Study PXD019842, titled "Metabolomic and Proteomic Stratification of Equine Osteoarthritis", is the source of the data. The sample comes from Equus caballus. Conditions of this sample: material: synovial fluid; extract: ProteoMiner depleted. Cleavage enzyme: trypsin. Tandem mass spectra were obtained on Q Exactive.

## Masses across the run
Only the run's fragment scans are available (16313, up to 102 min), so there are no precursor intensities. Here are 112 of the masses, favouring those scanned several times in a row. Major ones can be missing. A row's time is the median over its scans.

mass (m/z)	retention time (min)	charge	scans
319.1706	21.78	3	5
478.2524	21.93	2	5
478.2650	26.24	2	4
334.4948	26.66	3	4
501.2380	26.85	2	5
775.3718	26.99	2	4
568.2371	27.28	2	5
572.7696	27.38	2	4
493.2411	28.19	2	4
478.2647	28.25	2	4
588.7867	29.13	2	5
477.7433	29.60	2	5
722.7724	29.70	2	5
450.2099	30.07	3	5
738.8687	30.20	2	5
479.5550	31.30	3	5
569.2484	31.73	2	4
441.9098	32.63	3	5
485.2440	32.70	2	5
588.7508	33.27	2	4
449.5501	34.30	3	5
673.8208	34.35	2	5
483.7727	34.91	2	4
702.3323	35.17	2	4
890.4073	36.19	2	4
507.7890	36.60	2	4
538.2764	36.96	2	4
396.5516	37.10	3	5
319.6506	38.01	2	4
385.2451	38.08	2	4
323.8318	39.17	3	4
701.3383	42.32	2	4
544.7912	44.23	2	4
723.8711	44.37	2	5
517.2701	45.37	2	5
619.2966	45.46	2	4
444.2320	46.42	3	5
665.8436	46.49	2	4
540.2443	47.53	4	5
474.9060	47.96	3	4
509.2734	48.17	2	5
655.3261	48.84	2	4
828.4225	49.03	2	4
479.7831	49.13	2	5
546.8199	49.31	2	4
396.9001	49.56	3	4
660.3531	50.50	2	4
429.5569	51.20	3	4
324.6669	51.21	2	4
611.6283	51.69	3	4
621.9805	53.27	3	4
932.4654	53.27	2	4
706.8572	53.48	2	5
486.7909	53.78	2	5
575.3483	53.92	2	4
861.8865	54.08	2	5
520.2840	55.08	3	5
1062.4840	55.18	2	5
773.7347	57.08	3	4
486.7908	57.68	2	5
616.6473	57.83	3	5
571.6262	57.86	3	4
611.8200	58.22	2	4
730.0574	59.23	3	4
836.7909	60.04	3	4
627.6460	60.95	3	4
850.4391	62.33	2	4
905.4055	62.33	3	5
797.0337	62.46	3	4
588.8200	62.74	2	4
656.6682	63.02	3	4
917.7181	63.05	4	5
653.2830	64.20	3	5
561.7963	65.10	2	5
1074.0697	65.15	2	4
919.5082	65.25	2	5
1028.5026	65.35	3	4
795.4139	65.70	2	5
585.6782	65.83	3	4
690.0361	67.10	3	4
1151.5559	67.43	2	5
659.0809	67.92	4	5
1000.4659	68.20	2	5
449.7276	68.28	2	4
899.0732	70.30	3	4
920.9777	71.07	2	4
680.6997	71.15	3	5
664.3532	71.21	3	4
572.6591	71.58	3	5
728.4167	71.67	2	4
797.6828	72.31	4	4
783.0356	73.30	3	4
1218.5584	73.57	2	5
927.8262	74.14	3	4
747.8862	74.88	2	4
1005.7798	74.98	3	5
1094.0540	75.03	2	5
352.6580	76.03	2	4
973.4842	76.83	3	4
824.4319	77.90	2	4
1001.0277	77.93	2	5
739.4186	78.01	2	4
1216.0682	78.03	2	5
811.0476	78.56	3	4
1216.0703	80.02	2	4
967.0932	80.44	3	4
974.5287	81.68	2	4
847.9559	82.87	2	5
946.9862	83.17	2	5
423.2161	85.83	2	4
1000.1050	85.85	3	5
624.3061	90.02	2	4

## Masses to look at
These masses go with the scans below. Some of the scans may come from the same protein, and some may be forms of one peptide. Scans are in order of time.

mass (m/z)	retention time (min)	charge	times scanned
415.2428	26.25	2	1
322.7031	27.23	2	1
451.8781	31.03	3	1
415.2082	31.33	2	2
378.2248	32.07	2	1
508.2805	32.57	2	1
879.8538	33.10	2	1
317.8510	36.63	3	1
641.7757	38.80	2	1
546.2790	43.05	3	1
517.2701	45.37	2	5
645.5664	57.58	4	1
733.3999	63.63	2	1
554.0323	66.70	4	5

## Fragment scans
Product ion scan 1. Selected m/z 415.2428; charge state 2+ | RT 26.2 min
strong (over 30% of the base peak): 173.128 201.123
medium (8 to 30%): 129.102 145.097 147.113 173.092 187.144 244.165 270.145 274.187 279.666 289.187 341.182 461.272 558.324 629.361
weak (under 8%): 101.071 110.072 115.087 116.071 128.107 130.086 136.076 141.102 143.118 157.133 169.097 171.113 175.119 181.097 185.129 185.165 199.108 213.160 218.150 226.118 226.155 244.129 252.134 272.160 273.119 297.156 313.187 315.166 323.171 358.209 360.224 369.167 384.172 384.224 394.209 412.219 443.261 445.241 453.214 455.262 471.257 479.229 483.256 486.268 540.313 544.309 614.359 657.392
Candidate: SLAPTAAAK 0.99
Protein: Inter-alpha-trypsin inhibitor heavy chain 2 (ITIH2, F7DAF6)
Fragment assignments:
m/z 129.102: y1-H2O
m/z 130.086: y1-NH3
m/z 141.102: internal AP-CO
m/z 145.097: internal TA-CO
m/z 147.113: y1
m/z 157.133: internal LA-CO
m/z 169.097: internal AP
m/z 171.113: internal PT-CO
m/z 173.092: internal TA
m/z 173.128: a2
m/z 181.097: internal PT-H2O
m/z 185.129: internal LA
m/z 199.108: internal PT
m/z 201.123: b2
m/z 218.150: y2
m/z 226.118: internal TAA-H2O
m/z 244.129: internal TAA
m/z 244.165: a3
m/z 252.134: internal APT-H2O
m/z 270.145: internal APT
m/z 272.160: b3
m/z 279.666: y6++
m/z 289.187: y3
m/z 315.166: internal TAAA
m/z 341.182: internal APTA
m/z 360.224: y4
m/z 412.219: internal PTAAA
m/z 443.261: y5-H2O
m/z 461.272: y5
m/z 540.313: y6-H2O
m/z 558.324: y6
m/z 629.361: y7

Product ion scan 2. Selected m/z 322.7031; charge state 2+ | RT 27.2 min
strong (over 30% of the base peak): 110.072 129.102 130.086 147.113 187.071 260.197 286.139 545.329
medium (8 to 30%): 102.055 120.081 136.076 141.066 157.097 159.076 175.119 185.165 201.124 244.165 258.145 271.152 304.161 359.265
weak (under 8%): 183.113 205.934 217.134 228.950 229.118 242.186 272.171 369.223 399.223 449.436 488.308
Candidate: no peptide assigned

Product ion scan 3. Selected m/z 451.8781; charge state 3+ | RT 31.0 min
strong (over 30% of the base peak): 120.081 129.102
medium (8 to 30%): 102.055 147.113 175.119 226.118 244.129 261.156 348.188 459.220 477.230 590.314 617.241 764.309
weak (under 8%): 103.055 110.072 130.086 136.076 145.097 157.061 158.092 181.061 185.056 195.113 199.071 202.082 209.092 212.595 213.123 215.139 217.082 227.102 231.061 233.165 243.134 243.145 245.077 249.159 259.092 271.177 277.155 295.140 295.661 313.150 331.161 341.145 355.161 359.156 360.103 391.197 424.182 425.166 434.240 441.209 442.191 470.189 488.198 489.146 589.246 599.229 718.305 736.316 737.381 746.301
Candidate: KDDEEFIESNK 0.99
Protein: Ceruloplasmin (CP, F6PQ46)
Fragment assignments:
m/z 102.055: E immonium
m/z 120.081: F immonium
m/z 129.102: y1-H2O
m/z 130.086: y1-NH3
m/z 147.113: y1
m/z 199.071: internal ES-H2O
m/z 202.082: internal SN
m/z 215.139: internal IE-CO
m/z 217.082: internal ES
m/z 226.118: b2-H2O
m/z 227.102: b2-NH3
m/z 231.061: internal DD
m/z 243.134: internal IE
m/z 243.145: y2-H2O
m/z 244.129: b2
m/z 245.077: internal DE
m/z 259.092: internal EE
m/z 261.156: y2
m/z 295.661: y5++
m/z 331.161: a3
m/z 341.145: b3-H2O
m/z 348.188: y3
m/z 359.156: b3
m/z 360.103: internal DDE
m/z 459.220: y4-H2O
m/z 470.189: b4-H2O
m/z 477.230: y4
m/z 488.198: b4
m/z 489.146: internal DDEE
m/z 589.246: a5
m/z 590.314: y5
m/z 599.229: b5-H2O
m/z 617.241: b5
m/z 736.316: a6
m/z 737.381: y6
m/z 746.301: b6-H2O
m/z 764.309: b6

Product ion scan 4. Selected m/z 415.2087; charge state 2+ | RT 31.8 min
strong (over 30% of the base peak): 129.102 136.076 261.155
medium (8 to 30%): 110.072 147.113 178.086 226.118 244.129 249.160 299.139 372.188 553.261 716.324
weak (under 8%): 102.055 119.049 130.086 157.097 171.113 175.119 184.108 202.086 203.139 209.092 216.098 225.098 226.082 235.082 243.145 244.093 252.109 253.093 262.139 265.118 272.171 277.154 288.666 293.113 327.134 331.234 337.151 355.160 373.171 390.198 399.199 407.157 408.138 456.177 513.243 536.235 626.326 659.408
Candidate: IGN[Deamidated]SYFK 0.75
Protein: Stress-induced-phosphoprotein 1 (STIP1, F7E1X2), if the peptide is right
Fragment assignments:
m/z 129.102: y1-H2O
m/z 130.086: y1-NH3
m/z 136.076: Y immonium
m/z 147.113: y1
m/z 171.113: b2
m/z 277.154: y2-NH3
m/z 355.160: b4-H2O
m/z 373.171: b4
m/z 536.235: b5
m/z 716.324: y6

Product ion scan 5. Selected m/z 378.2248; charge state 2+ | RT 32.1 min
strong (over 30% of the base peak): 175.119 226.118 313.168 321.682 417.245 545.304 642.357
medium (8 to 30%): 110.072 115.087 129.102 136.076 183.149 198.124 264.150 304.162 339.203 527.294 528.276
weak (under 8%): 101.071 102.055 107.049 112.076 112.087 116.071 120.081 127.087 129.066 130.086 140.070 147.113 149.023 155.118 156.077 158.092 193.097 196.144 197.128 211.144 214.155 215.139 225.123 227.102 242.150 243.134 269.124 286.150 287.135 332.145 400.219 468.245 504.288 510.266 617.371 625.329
Candidate: LPGAQ[Deamidated]LR 0.95
Protein: Transcriptional repressor NF-X1 (NFX1, A0A3Q2H968)
Fragment assignments:
m/z 101.071: internal GA-CO
m/z 112.087: R-NH3 immonium
m/z 129.066: internal GA
m/z 158.092: y1-NH3
m/z 175.119: y1
m/z 183.149: a2
m/z 211.144: b2
m/z 215.139: internal Q[Deamidated]L-CO
m/z 226.118: internal PGA
m/z 243.134: internal Q[Deamidated]L
m/z 313.168: y6-NH3++
m/z 321.682: y6++
m/z 339.203: b4
m/z 400.219: y3-NH3
m/z 417.245: y3
m/z 468.245: b5
m/z 528.276: y5-NH3
m/z 545.304: y5
m/z 625.329: y6-NH3
m/z 642.357: y6

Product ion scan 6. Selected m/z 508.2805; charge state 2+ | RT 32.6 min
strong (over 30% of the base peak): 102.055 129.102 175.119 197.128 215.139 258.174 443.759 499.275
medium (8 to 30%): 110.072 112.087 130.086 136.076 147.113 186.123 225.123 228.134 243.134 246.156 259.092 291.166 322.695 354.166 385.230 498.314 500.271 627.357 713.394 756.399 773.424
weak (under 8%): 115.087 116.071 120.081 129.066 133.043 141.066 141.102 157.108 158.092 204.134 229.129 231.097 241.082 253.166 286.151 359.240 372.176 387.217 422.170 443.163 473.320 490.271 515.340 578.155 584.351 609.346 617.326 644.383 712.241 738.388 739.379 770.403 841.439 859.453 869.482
Candidate: ELEELRAR 0.85
Protein: Apolipoprotein A-IV (APOA4, A0A5F5PEE6)
Fragment assignments:
m/z 102.055: a1
m/z 112.087: R-NH3 immonium
m/z 157.108: y1-H2O
m/z 158.092: y1-NH3
m/z 175.119: y1
m/z 215.139: a2
m/z 225.123: b2-H2O
m/z 229.129: y2-NH3
m/z 231.097: internal EE-CO
m/z 241.082: internal EE-H2O
m/z 243.134: b2
m/z 246.156: y2
m/z 258.174: y4++
m/z 259.092: internal EE
m/z 322.695: y5++
m/z 354.166: b3-H2O
m/z 372.176: b3
m/z 385.230: y3-NH3
m/z 387.217: y6++
m/z 443.759: y7++
m/z 498.314: y4-NH3
m/z 499.275: precursor-H2O++
m/z 515.340: y4
m/z 627.357: y5-NH3
m/z 644.383: y5
m/z 756.399: y6-NH3
m/z 770.403: b6
m/z 773.424: y6
m/z 841.439: b7
m/z 869.482: y7-NH3

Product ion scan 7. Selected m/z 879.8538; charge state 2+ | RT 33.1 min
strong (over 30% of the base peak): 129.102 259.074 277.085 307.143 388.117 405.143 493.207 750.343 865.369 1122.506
Candidate: EM[Oxidation]EC[Carbamidomethyl]AGTVDGSIDAC[Carbamidomethyl]K 0.90
Protein: Complement factor I (CFI, A0A9L0RE17)
Fragment assignments:
m/z 129.102: y1-H2O
m/z 259.074: b2-H2O
m/z 277.085: b2
m/z 307.143: y2
m/z 388.117: b3-H2O
m/z 493.207: y4
m/z 750.343: y7
m/z 865.369: y8
m/z 1122.506: y11

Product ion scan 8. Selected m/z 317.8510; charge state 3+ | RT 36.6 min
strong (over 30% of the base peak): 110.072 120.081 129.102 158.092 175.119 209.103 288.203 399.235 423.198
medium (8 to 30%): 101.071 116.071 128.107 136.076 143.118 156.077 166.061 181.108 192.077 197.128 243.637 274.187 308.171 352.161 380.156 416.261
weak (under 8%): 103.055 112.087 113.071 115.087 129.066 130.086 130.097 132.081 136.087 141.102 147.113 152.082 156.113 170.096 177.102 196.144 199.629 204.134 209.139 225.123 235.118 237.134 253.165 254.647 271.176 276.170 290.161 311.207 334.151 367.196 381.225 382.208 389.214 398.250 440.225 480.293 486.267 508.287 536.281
Candidate: AHVDIQLR 0.99
Protein: Thiol proteinase inhibitor (KNG1, A0A5F5PUE2)
Fragment assignments:
m/z 101.071: Q immonium
m/z 110.072: H immonium
m/z 112.087: R-NH3 immonium
m/z 158.092: y1-NH3
m/z 175.119: y1
m/z 181.108: a2
m/z 209.103: b2
m/z 209.139: internal HV-CO
m/z 237.134: internal HV
m/z 271.176: y2-NH3
m/z 288.203: y2
m/z 290.161: b3-H2O
m/z 308.171: b3
m/z 352.161: internal HVD
m/z 389.214: b7++
m/z 398.250: y3-H2O
m/z 399.235: y3-NH3
m/z 416.261: y3
m/z 423.198: b4
m/z 508.287: a5
m/z 536.281: b5

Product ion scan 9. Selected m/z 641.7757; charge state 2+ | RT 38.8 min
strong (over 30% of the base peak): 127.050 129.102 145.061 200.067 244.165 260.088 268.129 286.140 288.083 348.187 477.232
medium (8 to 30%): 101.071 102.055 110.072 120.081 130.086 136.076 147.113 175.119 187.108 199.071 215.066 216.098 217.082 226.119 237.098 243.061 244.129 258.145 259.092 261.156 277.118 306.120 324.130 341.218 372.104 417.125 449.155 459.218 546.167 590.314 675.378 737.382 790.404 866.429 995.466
Compared with scan 3, this peptide measures about 71.08 Da lighter. The peaks in common include that scan's y1, y2, y3, y4, y5 and y6. Shifted by that mass: scan 3's b3 to 288.083 (b2 here), b4 to 417.125 (b3 here), b5 to 546.167 (b4 here).
Candidate: [Carbamidomethyl]-DDEEFIESNK 0.70
Protein: Ceruloplasmin (CP, F6PQ46), if the peptide is right
Fragment assignments:
m/z 102.055: E immonium
m/z 120.081: F immonium
m/z 129.102: y1-H2O
m/z 130.086: y1-NH3
m/z 145.061: a1
m/z 147.113: y1
m/z 244.129: y2-NH3
m/z 260.088: a2
m/z 261.156: y2
m/z 288.083: b2
m/z 348.187: y3
m/z 417.125: b3
m/z 459.218: y4-H2O
m/z 477.232: y4
m/z 546.167: b4
m/z 590.314: y5
m/z 737.382: y6
m/z 866.429: y7
m/z 995.466: y8

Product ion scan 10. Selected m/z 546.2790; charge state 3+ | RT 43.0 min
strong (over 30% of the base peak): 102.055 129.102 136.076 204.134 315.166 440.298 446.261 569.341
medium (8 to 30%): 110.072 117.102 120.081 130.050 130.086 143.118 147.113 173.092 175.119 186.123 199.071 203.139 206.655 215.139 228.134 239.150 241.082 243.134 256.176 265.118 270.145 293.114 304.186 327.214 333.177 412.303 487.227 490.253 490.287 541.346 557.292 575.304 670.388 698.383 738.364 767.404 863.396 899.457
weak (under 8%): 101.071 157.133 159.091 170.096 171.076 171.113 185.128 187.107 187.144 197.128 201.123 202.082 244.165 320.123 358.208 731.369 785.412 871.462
Candidate: VRALEESNYELEGK 0.99
Protein: Keratin, type I cytoskeletal 10 (KRT10, P13645, Homo sapiens) (or a close relative), a common contaminant
Fragment assignments:
m/z 102.055: E immonium
m/z 120.081: b2-NH3++
m/z 129.102: y1-H2O
m/z 130.086: y1-NH3
m/z 136.076: Y immonium
m/z 147.113: y1
m/z 157.133: internal AL-CO
m/z 185.128: internal AL
m/z 186.123: y2-H2O
m/z 187.107: y2-NH3
m/z 202.082: internal SN
m/z 204.134: y2
m/z 215.139: internal LE-CO
m/z 239.150: b2-NH3
m/z 243.134: internal LE
m/z 256.176: b2
m/z 265.118: internal YE-CO
m/z 293.114: internal YE
m/z 315.166: y3-H2O
m/z 327.214: b3
m/z 333.177: y3
m/z 412.303: a4
m/z 440.298: b4
m/z 446.261: y4
m/z 541.346: a5
m/z 557.292: y5-H2O
m/z 569.341: b5
m/z 575.304: y5
m/z 670.388: a6
m/z 698.383: b6
m/z 738.364: y6
m/z 767.404: b7-H2O
m/z 785.412: b7
m/z 871.462: a8
m/z 899.457: b8

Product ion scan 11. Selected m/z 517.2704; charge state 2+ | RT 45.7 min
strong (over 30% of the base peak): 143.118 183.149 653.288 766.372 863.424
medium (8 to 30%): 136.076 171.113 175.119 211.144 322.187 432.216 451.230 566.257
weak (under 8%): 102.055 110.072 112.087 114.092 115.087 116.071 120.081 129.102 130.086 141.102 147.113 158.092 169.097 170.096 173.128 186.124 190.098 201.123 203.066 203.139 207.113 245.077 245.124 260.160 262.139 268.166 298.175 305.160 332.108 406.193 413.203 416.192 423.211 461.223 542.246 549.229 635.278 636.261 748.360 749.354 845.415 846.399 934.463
Candidate: VAPLSDEFR 0.99
Protein: Apolipoprotein A-I (APOA1, A0A3Q2KK07)
Fragment assignments:
m/z 102.055: E immonium
m/z 112.087: R-NH3 immonium
m/z 120.081: F immonium
m/z 141.102: internal AP-CO
m/z 143.118: a2
m/z 158.092: y1-NH3
m/z 169.097: internal AP
m/z 171.113: b2
m/z 173.128: internal LS-CO
m/z 175.119: y1
m/z 183.149: internal PL-CO
m/z 201.123: internal LS
m/z 203.066: internal SD
m/z 211.144: internal PL
m/z 245.077: internal DE
m/z 268.166: b3
m/z 298.175: internal PLS
m/z 305.160: y2-NH3
m/z 322.187: y2
m/z 332.108: internal SDE
m/z 413.203: internal PLSD
m/z 423.211: y7-H2O++
m/z 432.216: y7++
m/z 451.230: y3
m/z 542.246: internal PLSDE
m/z 549.229: y4-NH3
m/z 566.257: y4
m/z 635.278: y5-H2O
m/z 636.261: y5-NH3
m/z 653.288: y5
m/z 748.360: y6-H2O
m/z 766.372: y6
m/z 845.415: y7-H2O
m/z 846.399: y7-NH3
m/z 863.424: y7
m/z 934.463: y8

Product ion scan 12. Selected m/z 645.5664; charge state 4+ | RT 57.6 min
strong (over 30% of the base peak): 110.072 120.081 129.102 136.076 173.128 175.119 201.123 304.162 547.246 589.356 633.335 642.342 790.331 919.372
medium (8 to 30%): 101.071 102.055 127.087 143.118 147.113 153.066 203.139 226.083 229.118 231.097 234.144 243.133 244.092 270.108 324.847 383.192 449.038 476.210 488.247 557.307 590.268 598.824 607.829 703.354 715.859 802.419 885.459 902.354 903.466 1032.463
Candidate: SLDHHIVTPLTSM[Oxidation]VIENEAGDER 0.98
Protein: Inter-alpha-trypsin inhibitor heavy chain 2 (ITIH2, F7DAF6)
Fragment assignments:
m/z 102.055: E immonium
m/z 110.072: H immonium
m/z 173.128: a2
m/z 175.119: y1
m/z 201.123: b2
m/z 226.083: internal EN-H2O
m/z 229.118: internal LD
m/z 243.133: internal IE
m/z 244.092: internal EN
m/z 304.162: y2
m/z 476.210: y4
m/z 547.246: y5
m/z 557.307: b10++
m/z 590.268: b5
m/z 598.824: b11-H2O++
m/z 607.829: b11++
m/z 642.342: b12-H2O++
m/z 703.354: b6
m/z 715.859: b13-H2O++
m/z 790.331: y7
m/z 802.419: b7
m/z 885.459: b8-H2O
m/z 902.354: y8-NH3
m/z 903.466: b8
m/z 919.372: y8
m/z 1032.463: y9

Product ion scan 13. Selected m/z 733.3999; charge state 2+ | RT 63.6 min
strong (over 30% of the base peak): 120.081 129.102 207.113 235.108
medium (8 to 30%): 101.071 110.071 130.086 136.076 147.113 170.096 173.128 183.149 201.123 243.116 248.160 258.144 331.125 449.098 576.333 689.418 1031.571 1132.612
Candidate: SFVTNDLLGSALTK 0.99
Protein: Inter-alpha-trypsin inhibitor heavy chain H3 (ITIH3, F7AE68)
Fragment assignments:
m/z 120.081: F immonium
m/z 129.102: y1-H2O
m/z 130.086: y1-NH3
m/z 147.113: y1
m/z 173.128: internal VT-CO
m/z 201.123: internal VT
m/z 207.113: a2
m/z 235.108: b2
m/z 248.160: y2
m/z 258.144: internal LGS
m/z 331.125: internal TND
m/z 576.333: y6
m/z 689.418: y7
m/z 1031.571: y10
m/z 1132.612: y11

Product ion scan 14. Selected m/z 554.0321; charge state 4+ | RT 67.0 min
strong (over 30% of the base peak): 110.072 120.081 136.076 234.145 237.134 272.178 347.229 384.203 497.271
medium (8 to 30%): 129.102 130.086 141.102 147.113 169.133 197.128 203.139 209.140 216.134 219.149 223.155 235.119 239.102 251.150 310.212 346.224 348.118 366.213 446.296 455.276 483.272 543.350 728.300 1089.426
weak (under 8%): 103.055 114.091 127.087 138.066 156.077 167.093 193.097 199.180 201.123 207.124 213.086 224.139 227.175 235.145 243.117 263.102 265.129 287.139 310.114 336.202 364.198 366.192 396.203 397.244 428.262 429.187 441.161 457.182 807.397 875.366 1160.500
Candidate: FVHVPDTFDGHFDGVPVISK 0.90
Protein: Inter-alpha-trypsin inhibitor heavy chain 2 (ITIH2, F7DAF6)
Fragment assignments:
m/z 110.072: H immonium
m/z 120.081: F immonium
m/z 129.102: y1-H2O
m/z 130.086: y1-NH3
m/z 147.113: y1
m/z 169.133: internal VP-CO
m/z 197.128: internal VP
m/z 201.123: internal IS
m/z 209.140: internal VH-CO
m/z 213.086: internal PD
m/z 216.134: y2-H2O
m/z 219.149: a2
m/z 234.145: y2
m/z 237.134: internal VH
m/z 263.102: internal FD
m/z 272.178: y5++
m/z 310.114: internal DGH
m/z 310.212: internal PVI
m/z 336.202: internal VHV
m/z 347.229: y3
m/z 366.192: b3-H2O
m/z 384.203: b3
m/z 397.244: internal PVIS
m/z 446.296: y4
m/z 455.276: a4
m/z 457.182: internal FDGH
m/z 483.272: b4
m/z 543.350: y5

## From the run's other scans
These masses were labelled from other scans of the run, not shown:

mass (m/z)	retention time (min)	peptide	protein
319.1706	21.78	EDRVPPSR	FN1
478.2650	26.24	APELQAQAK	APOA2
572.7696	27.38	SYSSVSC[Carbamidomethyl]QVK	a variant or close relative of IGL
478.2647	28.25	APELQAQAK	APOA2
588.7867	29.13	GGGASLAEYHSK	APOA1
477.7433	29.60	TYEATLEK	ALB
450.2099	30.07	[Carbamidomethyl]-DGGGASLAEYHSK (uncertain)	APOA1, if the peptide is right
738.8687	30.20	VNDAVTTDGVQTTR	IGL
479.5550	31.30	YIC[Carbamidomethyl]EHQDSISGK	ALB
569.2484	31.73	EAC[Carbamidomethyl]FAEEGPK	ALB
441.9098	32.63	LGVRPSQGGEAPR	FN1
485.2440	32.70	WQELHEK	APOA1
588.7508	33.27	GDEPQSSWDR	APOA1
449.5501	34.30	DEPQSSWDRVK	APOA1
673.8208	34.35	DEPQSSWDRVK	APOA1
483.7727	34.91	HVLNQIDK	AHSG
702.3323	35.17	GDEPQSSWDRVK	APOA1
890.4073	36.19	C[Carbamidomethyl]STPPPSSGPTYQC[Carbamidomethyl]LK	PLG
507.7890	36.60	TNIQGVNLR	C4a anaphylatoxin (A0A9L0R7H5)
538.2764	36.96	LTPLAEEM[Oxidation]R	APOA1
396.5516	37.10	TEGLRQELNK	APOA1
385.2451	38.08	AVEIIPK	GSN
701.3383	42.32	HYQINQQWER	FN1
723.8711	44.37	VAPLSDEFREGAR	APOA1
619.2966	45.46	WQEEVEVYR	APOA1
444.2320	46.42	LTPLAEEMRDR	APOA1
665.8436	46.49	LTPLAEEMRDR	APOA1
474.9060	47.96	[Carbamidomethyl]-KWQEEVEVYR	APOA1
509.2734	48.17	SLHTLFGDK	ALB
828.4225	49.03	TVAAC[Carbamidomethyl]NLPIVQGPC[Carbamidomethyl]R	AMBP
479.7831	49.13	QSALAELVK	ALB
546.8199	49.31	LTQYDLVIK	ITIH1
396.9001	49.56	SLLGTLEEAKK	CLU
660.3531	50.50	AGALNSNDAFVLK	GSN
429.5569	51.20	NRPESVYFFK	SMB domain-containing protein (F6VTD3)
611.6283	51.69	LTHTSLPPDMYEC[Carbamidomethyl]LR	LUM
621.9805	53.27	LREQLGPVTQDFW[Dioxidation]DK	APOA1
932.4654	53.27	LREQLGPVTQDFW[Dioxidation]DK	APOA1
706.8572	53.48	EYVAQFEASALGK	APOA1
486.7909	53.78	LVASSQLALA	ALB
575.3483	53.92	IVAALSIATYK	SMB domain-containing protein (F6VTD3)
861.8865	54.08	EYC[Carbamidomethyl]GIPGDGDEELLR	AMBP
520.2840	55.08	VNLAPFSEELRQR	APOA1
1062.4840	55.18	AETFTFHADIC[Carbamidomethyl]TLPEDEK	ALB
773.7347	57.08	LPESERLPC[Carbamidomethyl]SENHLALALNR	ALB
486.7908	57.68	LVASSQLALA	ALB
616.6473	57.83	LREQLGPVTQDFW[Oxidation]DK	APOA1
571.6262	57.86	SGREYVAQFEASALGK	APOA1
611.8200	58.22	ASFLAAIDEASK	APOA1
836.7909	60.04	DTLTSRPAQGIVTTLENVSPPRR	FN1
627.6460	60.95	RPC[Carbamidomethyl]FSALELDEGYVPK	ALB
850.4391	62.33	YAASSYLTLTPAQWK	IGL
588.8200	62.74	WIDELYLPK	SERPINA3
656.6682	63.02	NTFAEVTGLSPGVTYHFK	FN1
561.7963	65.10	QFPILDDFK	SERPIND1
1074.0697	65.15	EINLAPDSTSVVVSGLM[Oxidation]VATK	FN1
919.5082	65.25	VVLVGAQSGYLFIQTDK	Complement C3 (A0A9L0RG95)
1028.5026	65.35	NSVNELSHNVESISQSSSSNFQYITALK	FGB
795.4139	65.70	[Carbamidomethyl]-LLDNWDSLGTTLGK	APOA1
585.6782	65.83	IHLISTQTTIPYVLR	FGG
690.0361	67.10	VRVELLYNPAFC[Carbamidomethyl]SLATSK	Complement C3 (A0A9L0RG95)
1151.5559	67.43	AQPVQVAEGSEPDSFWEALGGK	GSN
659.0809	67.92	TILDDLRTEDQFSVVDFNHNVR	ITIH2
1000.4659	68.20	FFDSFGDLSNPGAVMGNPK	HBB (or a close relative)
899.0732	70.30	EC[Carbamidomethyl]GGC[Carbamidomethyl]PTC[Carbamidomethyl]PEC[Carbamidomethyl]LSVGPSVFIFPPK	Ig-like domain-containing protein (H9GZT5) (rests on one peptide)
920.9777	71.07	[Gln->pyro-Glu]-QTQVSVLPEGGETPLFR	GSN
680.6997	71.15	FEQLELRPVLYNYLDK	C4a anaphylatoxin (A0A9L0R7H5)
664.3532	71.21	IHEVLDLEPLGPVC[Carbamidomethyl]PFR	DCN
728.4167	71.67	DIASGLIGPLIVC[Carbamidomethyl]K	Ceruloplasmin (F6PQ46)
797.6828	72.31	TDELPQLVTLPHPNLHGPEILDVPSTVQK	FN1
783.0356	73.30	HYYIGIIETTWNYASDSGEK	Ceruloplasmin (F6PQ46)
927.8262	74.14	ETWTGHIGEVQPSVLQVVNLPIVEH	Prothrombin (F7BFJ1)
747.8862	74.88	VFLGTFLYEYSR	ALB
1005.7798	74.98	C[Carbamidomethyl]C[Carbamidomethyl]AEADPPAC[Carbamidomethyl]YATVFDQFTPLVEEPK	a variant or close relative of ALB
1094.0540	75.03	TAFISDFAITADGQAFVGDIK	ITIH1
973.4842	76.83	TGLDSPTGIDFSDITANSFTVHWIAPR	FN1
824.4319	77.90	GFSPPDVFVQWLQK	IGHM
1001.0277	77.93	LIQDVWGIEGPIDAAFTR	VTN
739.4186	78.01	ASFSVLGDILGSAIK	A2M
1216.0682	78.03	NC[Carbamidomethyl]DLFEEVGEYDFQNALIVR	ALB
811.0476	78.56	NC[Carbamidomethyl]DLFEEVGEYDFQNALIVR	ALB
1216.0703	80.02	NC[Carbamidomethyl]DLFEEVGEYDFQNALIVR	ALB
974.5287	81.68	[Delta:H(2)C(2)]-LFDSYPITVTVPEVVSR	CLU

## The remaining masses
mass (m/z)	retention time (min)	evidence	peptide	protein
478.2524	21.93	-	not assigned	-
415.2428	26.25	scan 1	SLAPTAAAK	ITIH2
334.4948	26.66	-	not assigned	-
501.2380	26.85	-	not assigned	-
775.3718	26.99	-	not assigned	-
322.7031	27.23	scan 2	not assigned	-
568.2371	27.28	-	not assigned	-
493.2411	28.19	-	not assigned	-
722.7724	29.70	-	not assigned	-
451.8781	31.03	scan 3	KDDEEFIESNK	Ceruloplasmin (F6PQ46)
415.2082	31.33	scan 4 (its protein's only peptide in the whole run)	IGN[Deamidated]SYFK (uncertain)	STIP1, if the peptide is right (rests on one peptide)
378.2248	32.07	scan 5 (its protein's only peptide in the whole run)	LPGAQ[Deamidated]LR	NFX1 (rests on one peptide)
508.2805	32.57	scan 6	ELEELRAR	APOA4
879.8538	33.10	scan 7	EM[Oxidation]EC[Carbamidomethyl]AGTVDGSIDAC[Carbamidomethyl]K	CFI
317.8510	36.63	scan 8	AHVDIQLR	KNG1
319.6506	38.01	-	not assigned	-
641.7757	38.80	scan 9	[Carbamidomethyl]-DDEEFIESNK (uncertain)	Ceruloplasmin (F6PQ46), if the peptide is right
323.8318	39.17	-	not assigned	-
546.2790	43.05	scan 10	VRALEESNYELEGK	KRT10 of Homo sapiens (or a close relative), a contaminant
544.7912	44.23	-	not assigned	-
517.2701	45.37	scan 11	VAPLSDEFR	APOA1
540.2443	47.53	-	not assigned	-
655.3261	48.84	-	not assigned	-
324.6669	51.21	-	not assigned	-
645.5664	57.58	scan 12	SLDHHIVTPLTSM[Oxidation]VIENEAGDER	ITIH2
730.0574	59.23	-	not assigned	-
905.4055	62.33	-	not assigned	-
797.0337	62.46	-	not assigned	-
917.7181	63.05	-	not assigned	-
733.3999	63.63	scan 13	SFVTNDLLGSALTK	ITIH3
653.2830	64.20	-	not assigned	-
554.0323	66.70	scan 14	FVHVPDTFDGHFDGVPVISK	ITIH2
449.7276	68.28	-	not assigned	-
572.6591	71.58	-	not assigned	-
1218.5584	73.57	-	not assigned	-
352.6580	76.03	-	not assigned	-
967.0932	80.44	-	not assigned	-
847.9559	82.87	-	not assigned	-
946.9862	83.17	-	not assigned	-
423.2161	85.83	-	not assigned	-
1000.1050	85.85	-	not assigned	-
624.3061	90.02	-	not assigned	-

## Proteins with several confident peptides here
- Scans 1, 12 and 14: 3 peptides of Inter-alpha-trypsin inhibitor heavy chain 2 (ITIH2, F7DAF6). These scans cover residues 223-242, 597-605 and 616-638 of its 946 residues.